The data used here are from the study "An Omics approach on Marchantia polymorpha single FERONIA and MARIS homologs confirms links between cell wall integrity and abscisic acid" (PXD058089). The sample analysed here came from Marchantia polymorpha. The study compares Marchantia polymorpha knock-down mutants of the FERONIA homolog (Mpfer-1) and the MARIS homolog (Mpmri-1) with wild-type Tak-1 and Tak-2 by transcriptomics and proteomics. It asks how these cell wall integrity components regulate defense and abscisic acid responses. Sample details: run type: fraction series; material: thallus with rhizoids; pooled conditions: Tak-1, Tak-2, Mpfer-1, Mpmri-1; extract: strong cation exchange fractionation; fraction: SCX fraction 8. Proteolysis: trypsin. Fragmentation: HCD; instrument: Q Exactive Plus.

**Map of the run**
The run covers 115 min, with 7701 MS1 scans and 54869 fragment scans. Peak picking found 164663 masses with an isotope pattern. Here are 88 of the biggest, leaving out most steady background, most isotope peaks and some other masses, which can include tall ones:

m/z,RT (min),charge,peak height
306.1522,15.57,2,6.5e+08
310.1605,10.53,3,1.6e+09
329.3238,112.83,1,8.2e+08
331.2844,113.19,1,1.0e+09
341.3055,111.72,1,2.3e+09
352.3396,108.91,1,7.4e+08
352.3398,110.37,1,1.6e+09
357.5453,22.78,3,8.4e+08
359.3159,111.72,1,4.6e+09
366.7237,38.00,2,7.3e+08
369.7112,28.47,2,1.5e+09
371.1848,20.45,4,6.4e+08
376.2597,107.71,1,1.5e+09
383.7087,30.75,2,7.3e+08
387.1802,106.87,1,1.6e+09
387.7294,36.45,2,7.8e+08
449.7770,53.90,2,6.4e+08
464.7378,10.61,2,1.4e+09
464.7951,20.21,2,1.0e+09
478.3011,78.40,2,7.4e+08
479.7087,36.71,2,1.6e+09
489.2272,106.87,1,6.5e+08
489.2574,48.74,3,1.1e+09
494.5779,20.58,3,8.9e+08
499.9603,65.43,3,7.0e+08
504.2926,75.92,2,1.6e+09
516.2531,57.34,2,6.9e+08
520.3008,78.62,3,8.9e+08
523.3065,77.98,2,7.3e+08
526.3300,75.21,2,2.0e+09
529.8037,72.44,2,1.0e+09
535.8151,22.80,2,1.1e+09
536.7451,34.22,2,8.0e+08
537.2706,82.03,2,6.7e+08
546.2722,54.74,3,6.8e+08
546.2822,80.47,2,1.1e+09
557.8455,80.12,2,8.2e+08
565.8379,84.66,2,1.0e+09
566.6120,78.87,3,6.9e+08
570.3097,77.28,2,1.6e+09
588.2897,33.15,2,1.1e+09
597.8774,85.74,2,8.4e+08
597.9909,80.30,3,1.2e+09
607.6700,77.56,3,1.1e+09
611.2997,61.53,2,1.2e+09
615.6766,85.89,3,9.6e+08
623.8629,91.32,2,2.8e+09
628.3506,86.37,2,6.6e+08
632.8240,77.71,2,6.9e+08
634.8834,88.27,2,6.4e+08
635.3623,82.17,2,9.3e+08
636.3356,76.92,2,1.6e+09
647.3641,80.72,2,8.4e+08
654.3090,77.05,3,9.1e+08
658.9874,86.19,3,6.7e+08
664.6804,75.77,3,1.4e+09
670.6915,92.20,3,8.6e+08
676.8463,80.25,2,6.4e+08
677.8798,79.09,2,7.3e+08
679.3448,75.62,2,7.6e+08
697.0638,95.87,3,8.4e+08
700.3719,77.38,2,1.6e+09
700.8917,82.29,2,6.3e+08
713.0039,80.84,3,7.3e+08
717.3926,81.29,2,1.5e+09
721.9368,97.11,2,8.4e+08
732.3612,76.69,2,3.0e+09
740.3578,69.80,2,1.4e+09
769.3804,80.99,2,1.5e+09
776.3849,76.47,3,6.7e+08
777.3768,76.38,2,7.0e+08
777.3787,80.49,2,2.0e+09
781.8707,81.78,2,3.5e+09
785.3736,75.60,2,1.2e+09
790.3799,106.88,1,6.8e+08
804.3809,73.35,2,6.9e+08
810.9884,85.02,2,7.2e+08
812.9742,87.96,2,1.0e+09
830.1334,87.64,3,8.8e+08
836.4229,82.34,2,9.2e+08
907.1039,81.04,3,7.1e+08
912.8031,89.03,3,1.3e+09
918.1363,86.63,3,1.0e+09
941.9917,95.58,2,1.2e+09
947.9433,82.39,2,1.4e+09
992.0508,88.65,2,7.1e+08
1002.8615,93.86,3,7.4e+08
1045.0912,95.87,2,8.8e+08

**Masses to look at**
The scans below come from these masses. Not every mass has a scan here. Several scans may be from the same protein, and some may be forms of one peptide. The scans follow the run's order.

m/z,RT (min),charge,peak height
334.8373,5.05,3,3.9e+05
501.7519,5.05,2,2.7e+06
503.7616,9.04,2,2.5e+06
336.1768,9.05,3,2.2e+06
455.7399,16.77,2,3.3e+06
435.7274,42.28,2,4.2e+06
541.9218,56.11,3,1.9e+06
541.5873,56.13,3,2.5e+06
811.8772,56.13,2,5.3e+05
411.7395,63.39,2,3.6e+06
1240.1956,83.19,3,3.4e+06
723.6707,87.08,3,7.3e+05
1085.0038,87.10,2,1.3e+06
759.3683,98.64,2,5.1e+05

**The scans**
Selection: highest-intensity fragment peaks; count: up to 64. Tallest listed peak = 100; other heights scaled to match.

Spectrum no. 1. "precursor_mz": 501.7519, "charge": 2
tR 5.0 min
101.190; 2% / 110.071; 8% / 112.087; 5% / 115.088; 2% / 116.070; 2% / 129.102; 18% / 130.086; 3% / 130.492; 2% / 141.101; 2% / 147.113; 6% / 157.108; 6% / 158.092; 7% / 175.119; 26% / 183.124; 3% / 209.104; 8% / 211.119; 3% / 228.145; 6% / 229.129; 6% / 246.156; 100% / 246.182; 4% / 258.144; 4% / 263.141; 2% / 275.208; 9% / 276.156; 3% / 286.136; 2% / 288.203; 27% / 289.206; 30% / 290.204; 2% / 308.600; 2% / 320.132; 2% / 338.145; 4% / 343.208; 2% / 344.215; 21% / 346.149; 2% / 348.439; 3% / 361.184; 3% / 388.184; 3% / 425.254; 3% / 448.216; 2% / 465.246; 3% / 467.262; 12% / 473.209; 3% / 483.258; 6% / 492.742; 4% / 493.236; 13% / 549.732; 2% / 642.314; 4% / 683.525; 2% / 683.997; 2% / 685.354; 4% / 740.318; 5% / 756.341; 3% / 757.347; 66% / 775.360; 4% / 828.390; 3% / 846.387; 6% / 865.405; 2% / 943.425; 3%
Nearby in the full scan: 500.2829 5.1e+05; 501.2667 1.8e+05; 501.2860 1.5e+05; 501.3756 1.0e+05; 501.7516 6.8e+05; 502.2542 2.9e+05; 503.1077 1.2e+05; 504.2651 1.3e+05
Shortlist:
1. RAPTSEDAR | secure, 99%
Marked peaks:
ion	m/z
y1	175.119
y2	246.156
y3	361.184
y7	775.360
y7²⁺	388.184
y8	846.387
b2	228.145
b6	642.314
b7	757.347
b8	828.390
y1-H2O	157.108
y1-NH3	158.092
y2-NH3	229.129
b2-NH3	211.119
b7-NH3	740.318
parent-H2O²⁺	492.742
parent-NH3²⁺	493.236
immonium R-NH3	112.087

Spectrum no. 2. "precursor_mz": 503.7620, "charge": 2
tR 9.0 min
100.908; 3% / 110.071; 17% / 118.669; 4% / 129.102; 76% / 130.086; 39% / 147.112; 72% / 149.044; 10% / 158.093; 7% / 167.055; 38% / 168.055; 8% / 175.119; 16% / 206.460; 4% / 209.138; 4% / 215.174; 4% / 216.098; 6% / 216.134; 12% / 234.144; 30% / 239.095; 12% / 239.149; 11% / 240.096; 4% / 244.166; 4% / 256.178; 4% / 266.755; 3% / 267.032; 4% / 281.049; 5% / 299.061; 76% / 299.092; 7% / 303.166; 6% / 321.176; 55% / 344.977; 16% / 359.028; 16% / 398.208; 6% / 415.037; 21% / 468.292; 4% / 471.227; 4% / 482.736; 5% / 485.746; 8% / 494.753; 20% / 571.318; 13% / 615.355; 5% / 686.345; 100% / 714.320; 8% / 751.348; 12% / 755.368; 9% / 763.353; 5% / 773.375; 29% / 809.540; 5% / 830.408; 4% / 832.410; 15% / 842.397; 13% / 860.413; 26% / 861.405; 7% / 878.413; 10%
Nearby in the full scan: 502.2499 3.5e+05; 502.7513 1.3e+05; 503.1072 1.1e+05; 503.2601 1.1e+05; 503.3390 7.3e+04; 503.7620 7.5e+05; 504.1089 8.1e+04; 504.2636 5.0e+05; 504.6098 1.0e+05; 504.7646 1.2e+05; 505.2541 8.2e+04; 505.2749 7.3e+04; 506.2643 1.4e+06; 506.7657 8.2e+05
Shortlist:
1. VRDSLDSSK | secure, 99%
Marked peaks:
ion	m/z
y1	147.112
y2	234.144
y3	321.176
y7	751.348
b2	256.178
b5	571.318
b6	686.345
b7	773.375
b8	860.413
y1-H2O	129.102
y1-NH3	130.086
y2-H2O	216.134
y3-H2O	303.166
b2-NH3	239.149
b7-H2O	755.368
b8-H2O	842.397
a8	832.410
parent-H2O²⁺	494.753

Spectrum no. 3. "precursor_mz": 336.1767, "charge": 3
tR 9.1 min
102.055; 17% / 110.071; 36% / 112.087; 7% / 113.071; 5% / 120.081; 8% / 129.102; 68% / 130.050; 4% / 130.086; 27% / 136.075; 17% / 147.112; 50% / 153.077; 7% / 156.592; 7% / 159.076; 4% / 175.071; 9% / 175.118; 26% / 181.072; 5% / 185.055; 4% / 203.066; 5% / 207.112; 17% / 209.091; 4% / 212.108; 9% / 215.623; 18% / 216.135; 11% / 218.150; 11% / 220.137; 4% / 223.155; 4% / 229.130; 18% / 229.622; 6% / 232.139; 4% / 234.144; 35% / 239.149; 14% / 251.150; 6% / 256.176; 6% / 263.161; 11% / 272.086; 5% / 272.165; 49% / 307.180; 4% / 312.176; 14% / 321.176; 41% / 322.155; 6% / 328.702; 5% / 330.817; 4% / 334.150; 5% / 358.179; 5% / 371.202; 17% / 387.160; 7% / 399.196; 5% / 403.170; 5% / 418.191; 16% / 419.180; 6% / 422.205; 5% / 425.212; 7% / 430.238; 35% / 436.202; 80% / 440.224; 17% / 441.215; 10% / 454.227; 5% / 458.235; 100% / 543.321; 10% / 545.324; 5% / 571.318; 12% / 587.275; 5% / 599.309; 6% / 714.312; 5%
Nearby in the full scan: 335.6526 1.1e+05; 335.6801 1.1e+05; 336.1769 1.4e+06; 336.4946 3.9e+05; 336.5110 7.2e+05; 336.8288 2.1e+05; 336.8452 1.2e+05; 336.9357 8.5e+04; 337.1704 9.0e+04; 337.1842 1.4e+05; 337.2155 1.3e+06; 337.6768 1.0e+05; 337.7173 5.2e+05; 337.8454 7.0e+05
Same neutral mass as scan 2, at another charge and at about the same time. The peaks in common include that scan's b2, b5, y1, y2 and y3.
Shortlist:
1. VRDSLDSSK | secure, 99%
Marked peaks:
ion	m/z
y1	147.112
y2	234.144
y3	321.176
y4	436.202
y8²⁺	454.227
b2	256.176
b3	371.202
b4	458.235
b4²⁺	229.622
b5	571.318
y1-H2O	129.102
y1-NH3	130.086
y2-H2O	216.135
y4-H2O	418.191
y4-NH3	419.180
b2-NH3	239.149
b4-H2O	440.224
a4	430.238
a5	543.321
internal SS	175.071
internal DS-H2O	185.055
internal DS	203.066
immonium R-NH3	112.087

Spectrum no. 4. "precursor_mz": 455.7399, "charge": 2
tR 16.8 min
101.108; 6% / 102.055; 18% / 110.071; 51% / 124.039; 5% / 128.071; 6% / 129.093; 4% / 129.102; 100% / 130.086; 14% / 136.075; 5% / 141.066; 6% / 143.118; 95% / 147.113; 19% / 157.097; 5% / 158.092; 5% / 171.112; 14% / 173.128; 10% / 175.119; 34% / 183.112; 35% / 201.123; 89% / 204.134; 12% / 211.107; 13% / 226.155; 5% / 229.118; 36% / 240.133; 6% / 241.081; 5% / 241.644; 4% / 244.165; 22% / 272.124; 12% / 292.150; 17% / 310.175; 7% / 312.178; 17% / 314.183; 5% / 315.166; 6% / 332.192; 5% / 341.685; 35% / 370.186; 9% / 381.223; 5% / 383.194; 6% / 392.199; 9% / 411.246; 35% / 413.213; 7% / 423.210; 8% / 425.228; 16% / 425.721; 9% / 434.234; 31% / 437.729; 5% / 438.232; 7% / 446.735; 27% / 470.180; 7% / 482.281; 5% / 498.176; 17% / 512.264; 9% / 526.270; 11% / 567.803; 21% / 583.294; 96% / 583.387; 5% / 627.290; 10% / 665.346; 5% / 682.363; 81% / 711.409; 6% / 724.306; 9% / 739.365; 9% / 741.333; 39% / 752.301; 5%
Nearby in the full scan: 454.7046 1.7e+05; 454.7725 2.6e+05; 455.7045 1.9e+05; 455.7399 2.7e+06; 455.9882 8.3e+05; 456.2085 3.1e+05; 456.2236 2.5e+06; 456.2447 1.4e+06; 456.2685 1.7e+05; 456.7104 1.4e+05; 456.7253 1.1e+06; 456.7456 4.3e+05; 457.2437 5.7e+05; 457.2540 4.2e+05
Shortlist:
1. EVVGDVHR | secure, 99%
Marked peaks:
ion	m/z
y1	175.119
y2	312.178
y3	411.246
y4	526.270
y5	583.294
y5²⁺	292.150
y6	682.363
y6²⁺	341.685
b2	229.118
y1-NH3	158.092
b2-H2O	211.107
b3-H2O	310.175
a1	102.055
a2	201.123
parent-H2O²⁺	446.735
internal VG-CO	129.102
internal VG	157.097
internal VGD	272.124
immonium H	110.071
Further peaks fit a co-eluting peptide: GINDMHPK, 2+, precursor 456.22. Ions: y1 147.113, b2 171.112, y2 244.165, y3 381.223, y4 512.264, y5 627.290, y6 741.333

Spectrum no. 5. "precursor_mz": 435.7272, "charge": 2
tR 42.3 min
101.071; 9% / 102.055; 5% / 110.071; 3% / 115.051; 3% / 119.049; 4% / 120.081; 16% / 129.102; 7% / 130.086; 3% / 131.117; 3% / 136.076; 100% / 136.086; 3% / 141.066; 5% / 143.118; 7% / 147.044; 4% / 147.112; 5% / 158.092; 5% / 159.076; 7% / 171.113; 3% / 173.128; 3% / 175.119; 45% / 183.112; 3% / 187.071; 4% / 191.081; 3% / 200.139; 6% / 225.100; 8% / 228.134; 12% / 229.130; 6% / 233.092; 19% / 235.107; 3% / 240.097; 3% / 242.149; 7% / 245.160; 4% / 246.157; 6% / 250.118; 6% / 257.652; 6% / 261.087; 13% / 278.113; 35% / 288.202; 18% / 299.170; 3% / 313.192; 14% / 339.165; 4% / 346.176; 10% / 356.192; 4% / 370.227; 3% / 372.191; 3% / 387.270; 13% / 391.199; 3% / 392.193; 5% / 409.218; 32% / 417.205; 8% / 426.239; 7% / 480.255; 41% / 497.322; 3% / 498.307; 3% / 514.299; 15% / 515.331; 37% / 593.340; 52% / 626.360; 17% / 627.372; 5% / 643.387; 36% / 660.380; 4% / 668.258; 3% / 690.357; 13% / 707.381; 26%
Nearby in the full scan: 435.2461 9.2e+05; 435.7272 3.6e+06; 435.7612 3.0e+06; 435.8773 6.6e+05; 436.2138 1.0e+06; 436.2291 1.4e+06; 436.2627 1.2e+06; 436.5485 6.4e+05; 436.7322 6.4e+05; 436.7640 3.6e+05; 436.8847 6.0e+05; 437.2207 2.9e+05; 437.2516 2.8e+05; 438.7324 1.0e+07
Shortlist:
1. YNLAYAR | secure, 99%
Marked peaks:
ion	m/z
y1	175.119
y2	246.157
y3	409.218
y4	480.255
y5	593.340
y6	707.381
b2	278.113
b3	391.199
y1-NH3	158.092
y2-NH3	229.130
y3-NH3	392.193
y6-NH3	690.357
b2-NH3	261.087
a2	250.118
internal NL-CO	200.139
internal NL	228.134
internal AY	235.107
internal NLA	299.170
immonium Y	136.076

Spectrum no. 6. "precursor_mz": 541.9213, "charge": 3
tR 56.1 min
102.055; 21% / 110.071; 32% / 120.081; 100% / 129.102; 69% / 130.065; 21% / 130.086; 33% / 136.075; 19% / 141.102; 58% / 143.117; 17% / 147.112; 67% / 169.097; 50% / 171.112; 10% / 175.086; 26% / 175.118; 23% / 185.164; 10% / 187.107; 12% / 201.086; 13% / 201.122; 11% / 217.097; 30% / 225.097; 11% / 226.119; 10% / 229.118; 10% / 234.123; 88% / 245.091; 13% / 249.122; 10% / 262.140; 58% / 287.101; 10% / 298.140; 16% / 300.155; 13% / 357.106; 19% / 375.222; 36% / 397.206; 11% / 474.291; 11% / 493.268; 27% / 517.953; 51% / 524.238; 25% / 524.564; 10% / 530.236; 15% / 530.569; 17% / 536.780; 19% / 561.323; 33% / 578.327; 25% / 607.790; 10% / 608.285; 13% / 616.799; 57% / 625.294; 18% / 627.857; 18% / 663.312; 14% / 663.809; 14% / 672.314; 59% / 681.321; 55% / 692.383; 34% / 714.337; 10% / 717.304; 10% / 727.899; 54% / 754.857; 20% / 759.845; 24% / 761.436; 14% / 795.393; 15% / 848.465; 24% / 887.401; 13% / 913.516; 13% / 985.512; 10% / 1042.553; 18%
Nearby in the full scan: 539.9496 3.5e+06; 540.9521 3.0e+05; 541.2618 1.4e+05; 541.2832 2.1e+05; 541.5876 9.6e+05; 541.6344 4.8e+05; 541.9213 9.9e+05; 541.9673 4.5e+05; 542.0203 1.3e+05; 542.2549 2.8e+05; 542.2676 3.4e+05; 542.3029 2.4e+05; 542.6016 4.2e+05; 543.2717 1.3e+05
Shortlist:
1. NFEC[Carbamidomethyl]SHSSLSVLDK selected as M+1 | secure, 99%
Marked peaks:
ion	m/z
y1	147.112
y2	262.140
y3	375.222
y4	474.291
y5	561.323
y7	761.436
y8	848.465
y9	985.512
y9²⁺	493.268
y10²⁺	536.780
y11²⁺	616.799
y13²⁺	754.857
b12²⁺	681.321
y1-H2O	129.102
y1-NH3	130.086
y11-H2O²⁺	607.790
y11-NH3²⁺	608.285
b2-NH3	245.091
b12-H2O²⁺	672.314
a2	234.123
internal SV-H2O	169.097
internal SV	187.107
internal SL	201.122
internal SH	225.097
internal LD	229.118
immonium E	102.055
immonium H	110.071
immonium F	120.081

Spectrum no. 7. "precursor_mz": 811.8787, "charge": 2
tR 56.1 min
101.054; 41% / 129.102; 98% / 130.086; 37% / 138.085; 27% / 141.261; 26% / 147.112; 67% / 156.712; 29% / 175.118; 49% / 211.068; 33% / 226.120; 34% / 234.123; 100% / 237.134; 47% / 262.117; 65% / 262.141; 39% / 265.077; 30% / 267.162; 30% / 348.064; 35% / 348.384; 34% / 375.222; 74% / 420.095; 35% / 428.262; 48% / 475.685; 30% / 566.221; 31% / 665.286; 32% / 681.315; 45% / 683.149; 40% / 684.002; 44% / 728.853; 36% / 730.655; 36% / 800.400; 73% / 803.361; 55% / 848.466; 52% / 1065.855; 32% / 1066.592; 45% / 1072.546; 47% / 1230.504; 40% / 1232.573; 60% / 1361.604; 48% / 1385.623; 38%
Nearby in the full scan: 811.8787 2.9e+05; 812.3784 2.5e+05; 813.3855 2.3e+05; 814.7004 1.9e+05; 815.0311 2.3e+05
Shortlist:
1. NFEC[Carbamidomethyl]SHSSLSVLDK | secure, 99%
Marked peaks:
ion	m/z
y1	147.112
y2	262.141
y3	375.222
y8	848.466
y10	1072.546
y11	1232.573
b2	262.117
b12	1361.604
b12²⁺	681.315
y1-H2O	129.102
y1-NH3	130.086
b10-H2O²⁺	566.221
b11-H2O	1230.504
a2	234.123
parent-NH3²⁺	803.361

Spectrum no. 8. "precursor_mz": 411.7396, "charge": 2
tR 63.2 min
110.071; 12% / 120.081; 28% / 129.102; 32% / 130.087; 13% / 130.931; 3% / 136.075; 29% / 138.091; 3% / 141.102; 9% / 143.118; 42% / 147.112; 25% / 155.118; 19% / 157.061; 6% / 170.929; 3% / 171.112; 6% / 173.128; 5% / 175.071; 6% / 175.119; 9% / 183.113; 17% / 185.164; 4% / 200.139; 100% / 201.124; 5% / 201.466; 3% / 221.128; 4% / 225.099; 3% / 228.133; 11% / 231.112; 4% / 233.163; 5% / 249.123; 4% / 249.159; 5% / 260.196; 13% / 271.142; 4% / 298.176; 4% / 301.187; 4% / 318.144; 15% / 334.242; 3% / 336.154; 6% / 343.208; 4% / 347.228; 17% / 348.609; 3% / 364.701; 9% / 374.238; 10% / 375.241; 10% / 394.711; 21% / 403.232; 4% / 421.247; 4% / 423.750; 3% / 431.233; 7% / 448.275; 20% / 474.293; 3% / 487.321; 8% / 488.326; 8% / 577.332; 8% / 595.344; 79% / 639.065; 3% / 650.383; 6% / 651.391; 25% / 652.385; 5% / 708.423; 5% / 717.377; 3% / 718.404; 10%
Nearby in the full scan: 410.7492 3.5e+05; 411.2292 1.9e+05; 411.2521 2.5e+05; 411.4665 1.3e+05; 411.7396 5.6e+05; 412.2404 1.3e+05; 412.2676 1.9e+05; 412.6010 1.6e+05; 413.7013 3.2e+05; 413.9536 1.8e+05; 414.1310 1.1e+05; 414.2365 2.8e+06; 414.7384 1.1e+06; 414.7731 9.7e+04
Shortlist:
1. NIFTSLK | secure, 99%
Marked peaks:
ion	m/z
y1	147.112
y2	260.196
y3	347.228
y4	448.275
y5	595.344
y5²⁺	298.176
y6	708.423
b2	228.133
y1-H2O	129.102
y1-NH3	130.087
y5-H2O	577.332
a2	200.139
internal SL-CO	173.128
internal SL-H2O	183.113
internal SL	201.124
internal FT-CO	221.128
internal FT-H2O	231.112
internal FT	249.123
internal FTS-H2O	318.144
internal FTS	336.154
immonium F	120.081

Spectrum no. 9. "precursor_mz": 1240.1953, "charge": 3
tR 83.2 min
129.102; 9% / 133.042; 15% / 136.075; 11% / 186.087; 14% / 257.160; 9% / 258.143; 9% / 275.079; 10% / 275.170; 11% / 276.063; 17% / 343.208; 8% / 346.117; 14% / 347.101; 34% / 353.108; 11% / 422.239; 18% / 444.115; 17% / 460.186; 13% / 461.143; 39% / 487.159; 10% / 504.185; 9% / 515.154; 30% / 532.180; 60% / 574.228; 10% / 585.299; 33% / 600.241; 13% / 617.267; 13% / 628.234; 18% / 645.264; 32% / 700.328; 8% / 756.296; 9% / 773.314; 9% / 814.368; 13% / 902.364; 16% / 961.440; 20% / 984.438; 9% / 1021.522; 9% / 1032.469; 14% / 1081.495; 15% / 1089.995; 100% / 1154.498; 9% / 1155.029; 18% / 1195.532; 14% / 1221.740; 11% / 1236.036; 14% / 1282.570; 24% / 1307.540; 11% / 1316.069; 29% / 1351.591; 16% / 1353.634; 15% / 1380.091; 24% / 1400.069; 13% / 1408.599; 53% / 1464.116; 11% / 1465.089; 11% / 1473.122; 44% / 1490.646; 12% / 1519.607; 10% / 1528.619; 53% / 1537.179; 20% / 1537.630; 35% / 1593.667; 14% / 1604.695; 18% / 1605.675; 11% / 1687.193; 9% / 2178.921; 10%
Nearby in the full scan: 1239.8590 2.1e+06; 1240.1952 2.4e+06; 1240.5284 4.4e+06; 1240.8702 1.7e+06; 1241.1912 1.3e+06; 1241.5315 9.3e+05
Shortlist:
1. ANC[Carbamidomethyl]DAIQEGGAC[Carbamidomethyl]YEPNTYVNHASYAFNDYFQK selected as M+1 | secure, 99%
Marked peaks:
ion	m/z
y2	275.170
y3	422.239
y4	585.299
y5	700.328
y6	814.368
y7	961.440
y8	1032.469
y9	1195.532
y10	1282.570
y12	1490.646
y13	1604.695
y16²⁺	984.438
y18²⁺	1089.995
y19²⁺	1154.498
y20²⁺	1236.036
y21²⁺	1316.069
y22²⁺	1351.591
y23²⁺	1380.091
y24²⁺	1408.599
y25²⁺	1473.122
b2	186.087
b3	346.117
b4	461.143
b5	532.180
b6	645.264
b7	773.314
b8	902.364
y1-H2O	129.102
y2-H2O	257.160
y2-NH3	258.143
y18-NH3²⁺	1081.495
y21-NH3²⁺	1307.540
y24-NH3²⁺	1400.069
y25-H2O²⁺	1464.116
y26-NH3²⁺	1528.619
b4-NH3	444.115
b5-NH3	515.154
b6-NH3	628.234
b7-NH3	756.296
a5	504.185
a6	617.267
internal NC[Carbamidomethyl]	275.079
internal C[Carbamidomethyl]D	276.063
internal C[Carbamidomethyl]DA	347.101
internal C[Carbamidomethyl]DAI	460.186
immonium C(cam)	133.042
immonium Y	136.075

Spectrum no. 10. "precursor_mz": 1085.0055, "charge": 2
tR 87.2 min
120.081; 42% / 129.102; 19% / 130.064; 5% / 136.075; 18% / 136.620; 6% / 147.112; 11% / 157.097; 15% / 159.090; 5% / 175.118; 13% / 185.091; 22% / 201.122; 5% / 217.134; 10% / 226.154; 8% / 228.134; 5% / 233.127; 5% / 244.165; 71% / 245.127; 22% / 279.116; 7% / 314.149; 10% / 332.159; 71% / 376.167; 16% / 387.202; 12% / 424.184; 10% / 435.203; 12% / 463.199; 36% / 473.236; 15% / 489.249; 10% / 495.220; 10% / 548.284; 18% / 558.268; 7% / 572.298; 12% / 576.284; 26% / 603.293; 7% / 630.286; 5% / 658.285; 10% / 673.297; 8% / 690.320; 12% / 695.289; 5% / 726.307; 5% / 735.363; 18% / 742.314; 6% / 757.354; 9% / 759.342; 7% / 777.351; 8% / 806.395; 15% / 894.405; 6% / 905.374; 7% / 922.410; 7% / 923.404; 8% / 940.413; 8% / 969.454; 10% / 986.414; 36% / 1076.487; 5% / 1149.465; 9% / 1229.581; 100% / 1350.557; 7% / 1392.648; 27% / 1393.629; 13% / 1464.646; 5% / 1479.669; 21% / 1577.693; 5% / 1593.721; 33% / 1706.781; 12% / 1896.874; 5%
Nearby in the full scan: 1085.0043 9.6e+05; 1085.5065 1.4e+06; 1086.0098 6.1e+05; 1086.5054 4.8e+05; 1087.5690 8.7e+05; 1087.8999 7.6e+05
Shortlist:
1. SPFMLNSYPYYAYVNDPK | secure, 99%
Marked peaks:
ion	m/z
y1	147.112
y2	244.165
y4	473.236
y5	572.298
y6	735.363
y7	806.395
y8	969.454
y10	1229.581
y11	1392.648
y12	1479.669
y13	1593.721
y14	1706.781
b2	185.091
b3	332.159
b4	463.199
b5	576.284
b6	690.320
b7	777.351
b8	940.413
y1-H2O	129.102
y2-H2O	226.154
b3-H2O	314.149
b5-H2O	558.268
b6-NH3	673.297
b7-H2O	759.342
b8-H2O	922.410
b8-NH3	923.404
a2	157.097
a4	435.203
a5	548.284
parent-NH3²⁺	1076.487
internal PF-CO	217.134
internal LN	228.134
internal PF	245.127
internal FM	279.116
internal PFM	376.167
internal YPY	424.184
internal PFML	489.249
internal PYYA	495.220
internal PFMLN	603.293
internal PYYAY	658.285
internal PYYAYV	757.354
immonium F	120.081
immonium Y	136.075

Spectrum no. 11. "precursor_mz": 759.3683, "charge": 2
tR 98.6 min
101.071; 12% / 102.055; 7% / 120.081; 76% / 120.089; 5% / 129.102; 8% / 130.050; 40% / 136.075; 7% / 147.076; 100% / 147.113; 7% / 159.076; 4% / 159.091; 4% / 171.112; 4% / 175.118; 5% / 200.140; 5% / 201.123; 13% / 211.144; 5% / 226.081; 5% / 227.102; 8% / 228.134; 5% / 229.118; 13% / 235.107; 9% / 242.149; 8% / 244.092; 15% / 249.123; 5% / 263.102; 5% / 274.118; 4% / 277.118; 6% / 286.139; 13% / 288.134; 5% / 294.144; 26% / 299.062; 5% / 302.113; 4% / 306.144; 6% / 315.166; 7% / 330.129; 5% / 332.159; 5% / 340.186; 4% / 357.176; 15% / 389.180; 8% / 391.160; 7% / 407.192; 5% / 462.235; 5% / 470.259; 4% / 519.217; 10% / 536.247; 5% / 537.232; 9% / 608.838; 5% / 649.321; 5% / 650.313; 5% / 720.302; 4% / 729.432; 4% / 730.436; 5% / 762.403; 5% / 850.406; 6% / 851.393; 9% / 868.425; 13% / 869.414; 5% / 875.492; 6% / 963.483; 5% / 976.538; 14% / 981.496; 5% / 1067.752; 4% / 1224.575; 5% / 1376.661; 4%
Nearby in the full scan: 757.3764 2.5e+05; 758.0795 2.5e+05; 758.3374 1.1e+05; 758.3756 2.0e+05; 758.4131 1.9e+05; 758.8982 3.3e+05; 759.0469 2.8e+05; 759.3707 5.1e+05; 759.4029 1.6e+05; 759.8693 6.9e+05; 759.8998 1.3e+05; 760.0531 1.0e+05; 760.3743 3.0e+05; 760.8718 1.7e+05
Shortlist:
1. TGFTFSNLIQDFQ | secure, 99%
Marked peaks:
ion	m/z
y1	147.076
y2	294.144
y4	537.232
y5	650.313
b2	159.076
b3	306.144
b4	407.192
b8	868.425
b9	981.496
b11	1224.575
y1-NH3	130.050
y2-NH3	277.118
y3-H2O	391.160
y4-H2O	519.217
b3-H2O	288.134
b4-H2O	389.180
b5-H2O	536.247
b8-H2O	850.406
b8-NH3	851.393
b9-H2O	963.483
internal NL-CO	200.140
internal NL	228.134
internal FS	235.107
internal IQ	242.149
internal QD	244.092
internal FT	249.123
internal DF	263.102
internal SNL	315.166
internal IQD	357.176
internal FSNL	462.235
internal LIQD	470.259
immonium Q	101.071
immonium F	120.081

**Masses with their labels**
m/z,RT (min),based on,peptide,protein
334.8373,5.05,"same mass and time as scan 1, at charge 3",RAPTSEDAR,Tyrosinase copper-binding domain-containing protein (A0AAF6BT74)
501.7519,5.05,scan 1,RAPTSEDAR,Tyrosinase copper-binding domain-containing protein (A0AAF6BT74)
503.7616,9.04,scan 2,VRDSLDSSK,Tyrosinase copper-binding domain-containing protein (A0AAF6BT74)
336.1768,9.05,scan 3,VRDSLDSSK,Tyrosinase copper-binding domain-containing protein (A0AAF6BT74)
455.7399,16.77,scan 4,EVVGDVHR,GS catalytic domain-containing protein (A0AAF6BLV0)
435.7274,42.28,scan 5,YNLAYAR,Tyrosinase copper-binding domain-containing protein (A0AAF6BT74)
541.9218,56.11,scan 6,NFEC[Carbamidomethyl]SHSSLSVLDK selected as M+1,GS catalytic domain-containing protein (A0AAF6BLV0)
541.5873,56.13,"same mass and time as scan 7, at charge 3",NFEC[Carbamidomethyl]SHSSLSVLDK,GS catalytic domain-containing protein (A0AAF6BLV0)
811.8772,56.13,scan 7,NFEC[Carbamidomethyl]SHSSLSVLDK,GS catalytic domain-containing protein (A0AAF6BLV0)
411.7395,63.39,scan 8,NIFTSLK,"glucan endo-1,3-beta-D-glucosidase (A0AAF6BRL2)"
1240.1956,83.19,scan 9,ANC[Carbamidomethyl]DAIQEGGAC[Carbamidomethyl]YEPNTYVNHASYAFNDYFQK selected as M+1,"glucan endo-1,3-beta-D-glucosidase (A0AAF6BRL2)"
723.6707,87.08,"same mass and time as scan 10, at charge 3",SPFMLNSYPYYAYVNDPK,"glucan endo-1,3-beta-D-glucosidase (A0AAF6BRL2)"
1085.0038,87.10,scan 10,SPFMLNSYPYYAYVNDPK,"glucan endo-1,3-beta-D-glucosidase (A0AAF6BRL2)"
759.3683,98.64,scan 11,TGFTFSNLIQDFQ,a variant or close relative of Tyrosinase copper-binding domain-containing protein (A0AAF6BT74)

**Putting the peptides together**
- Scans 1, 2, 3, 5 and 11: 4 peptides of Tyrosinase copper-binding domain-containing protein (Mp_6g17920, A0AAF6BT74) or of its close relatives.
- Scans 4, 6 and 7: 2 peptides of GS catalytic domain-containing protein (Mp_5g24520, A0AAF6BLV0). These scans cover residues 130-137 and 417-430 of its 863 residues.
- Scans 8, 9 and 10: 3 peptides of glucan endo-1,3-beta-D-glucosidase (Mp_6g13240, A0AAF6BRL2). These scans cover residues 143-149, 200-217 and 392-423 of its 484 residues.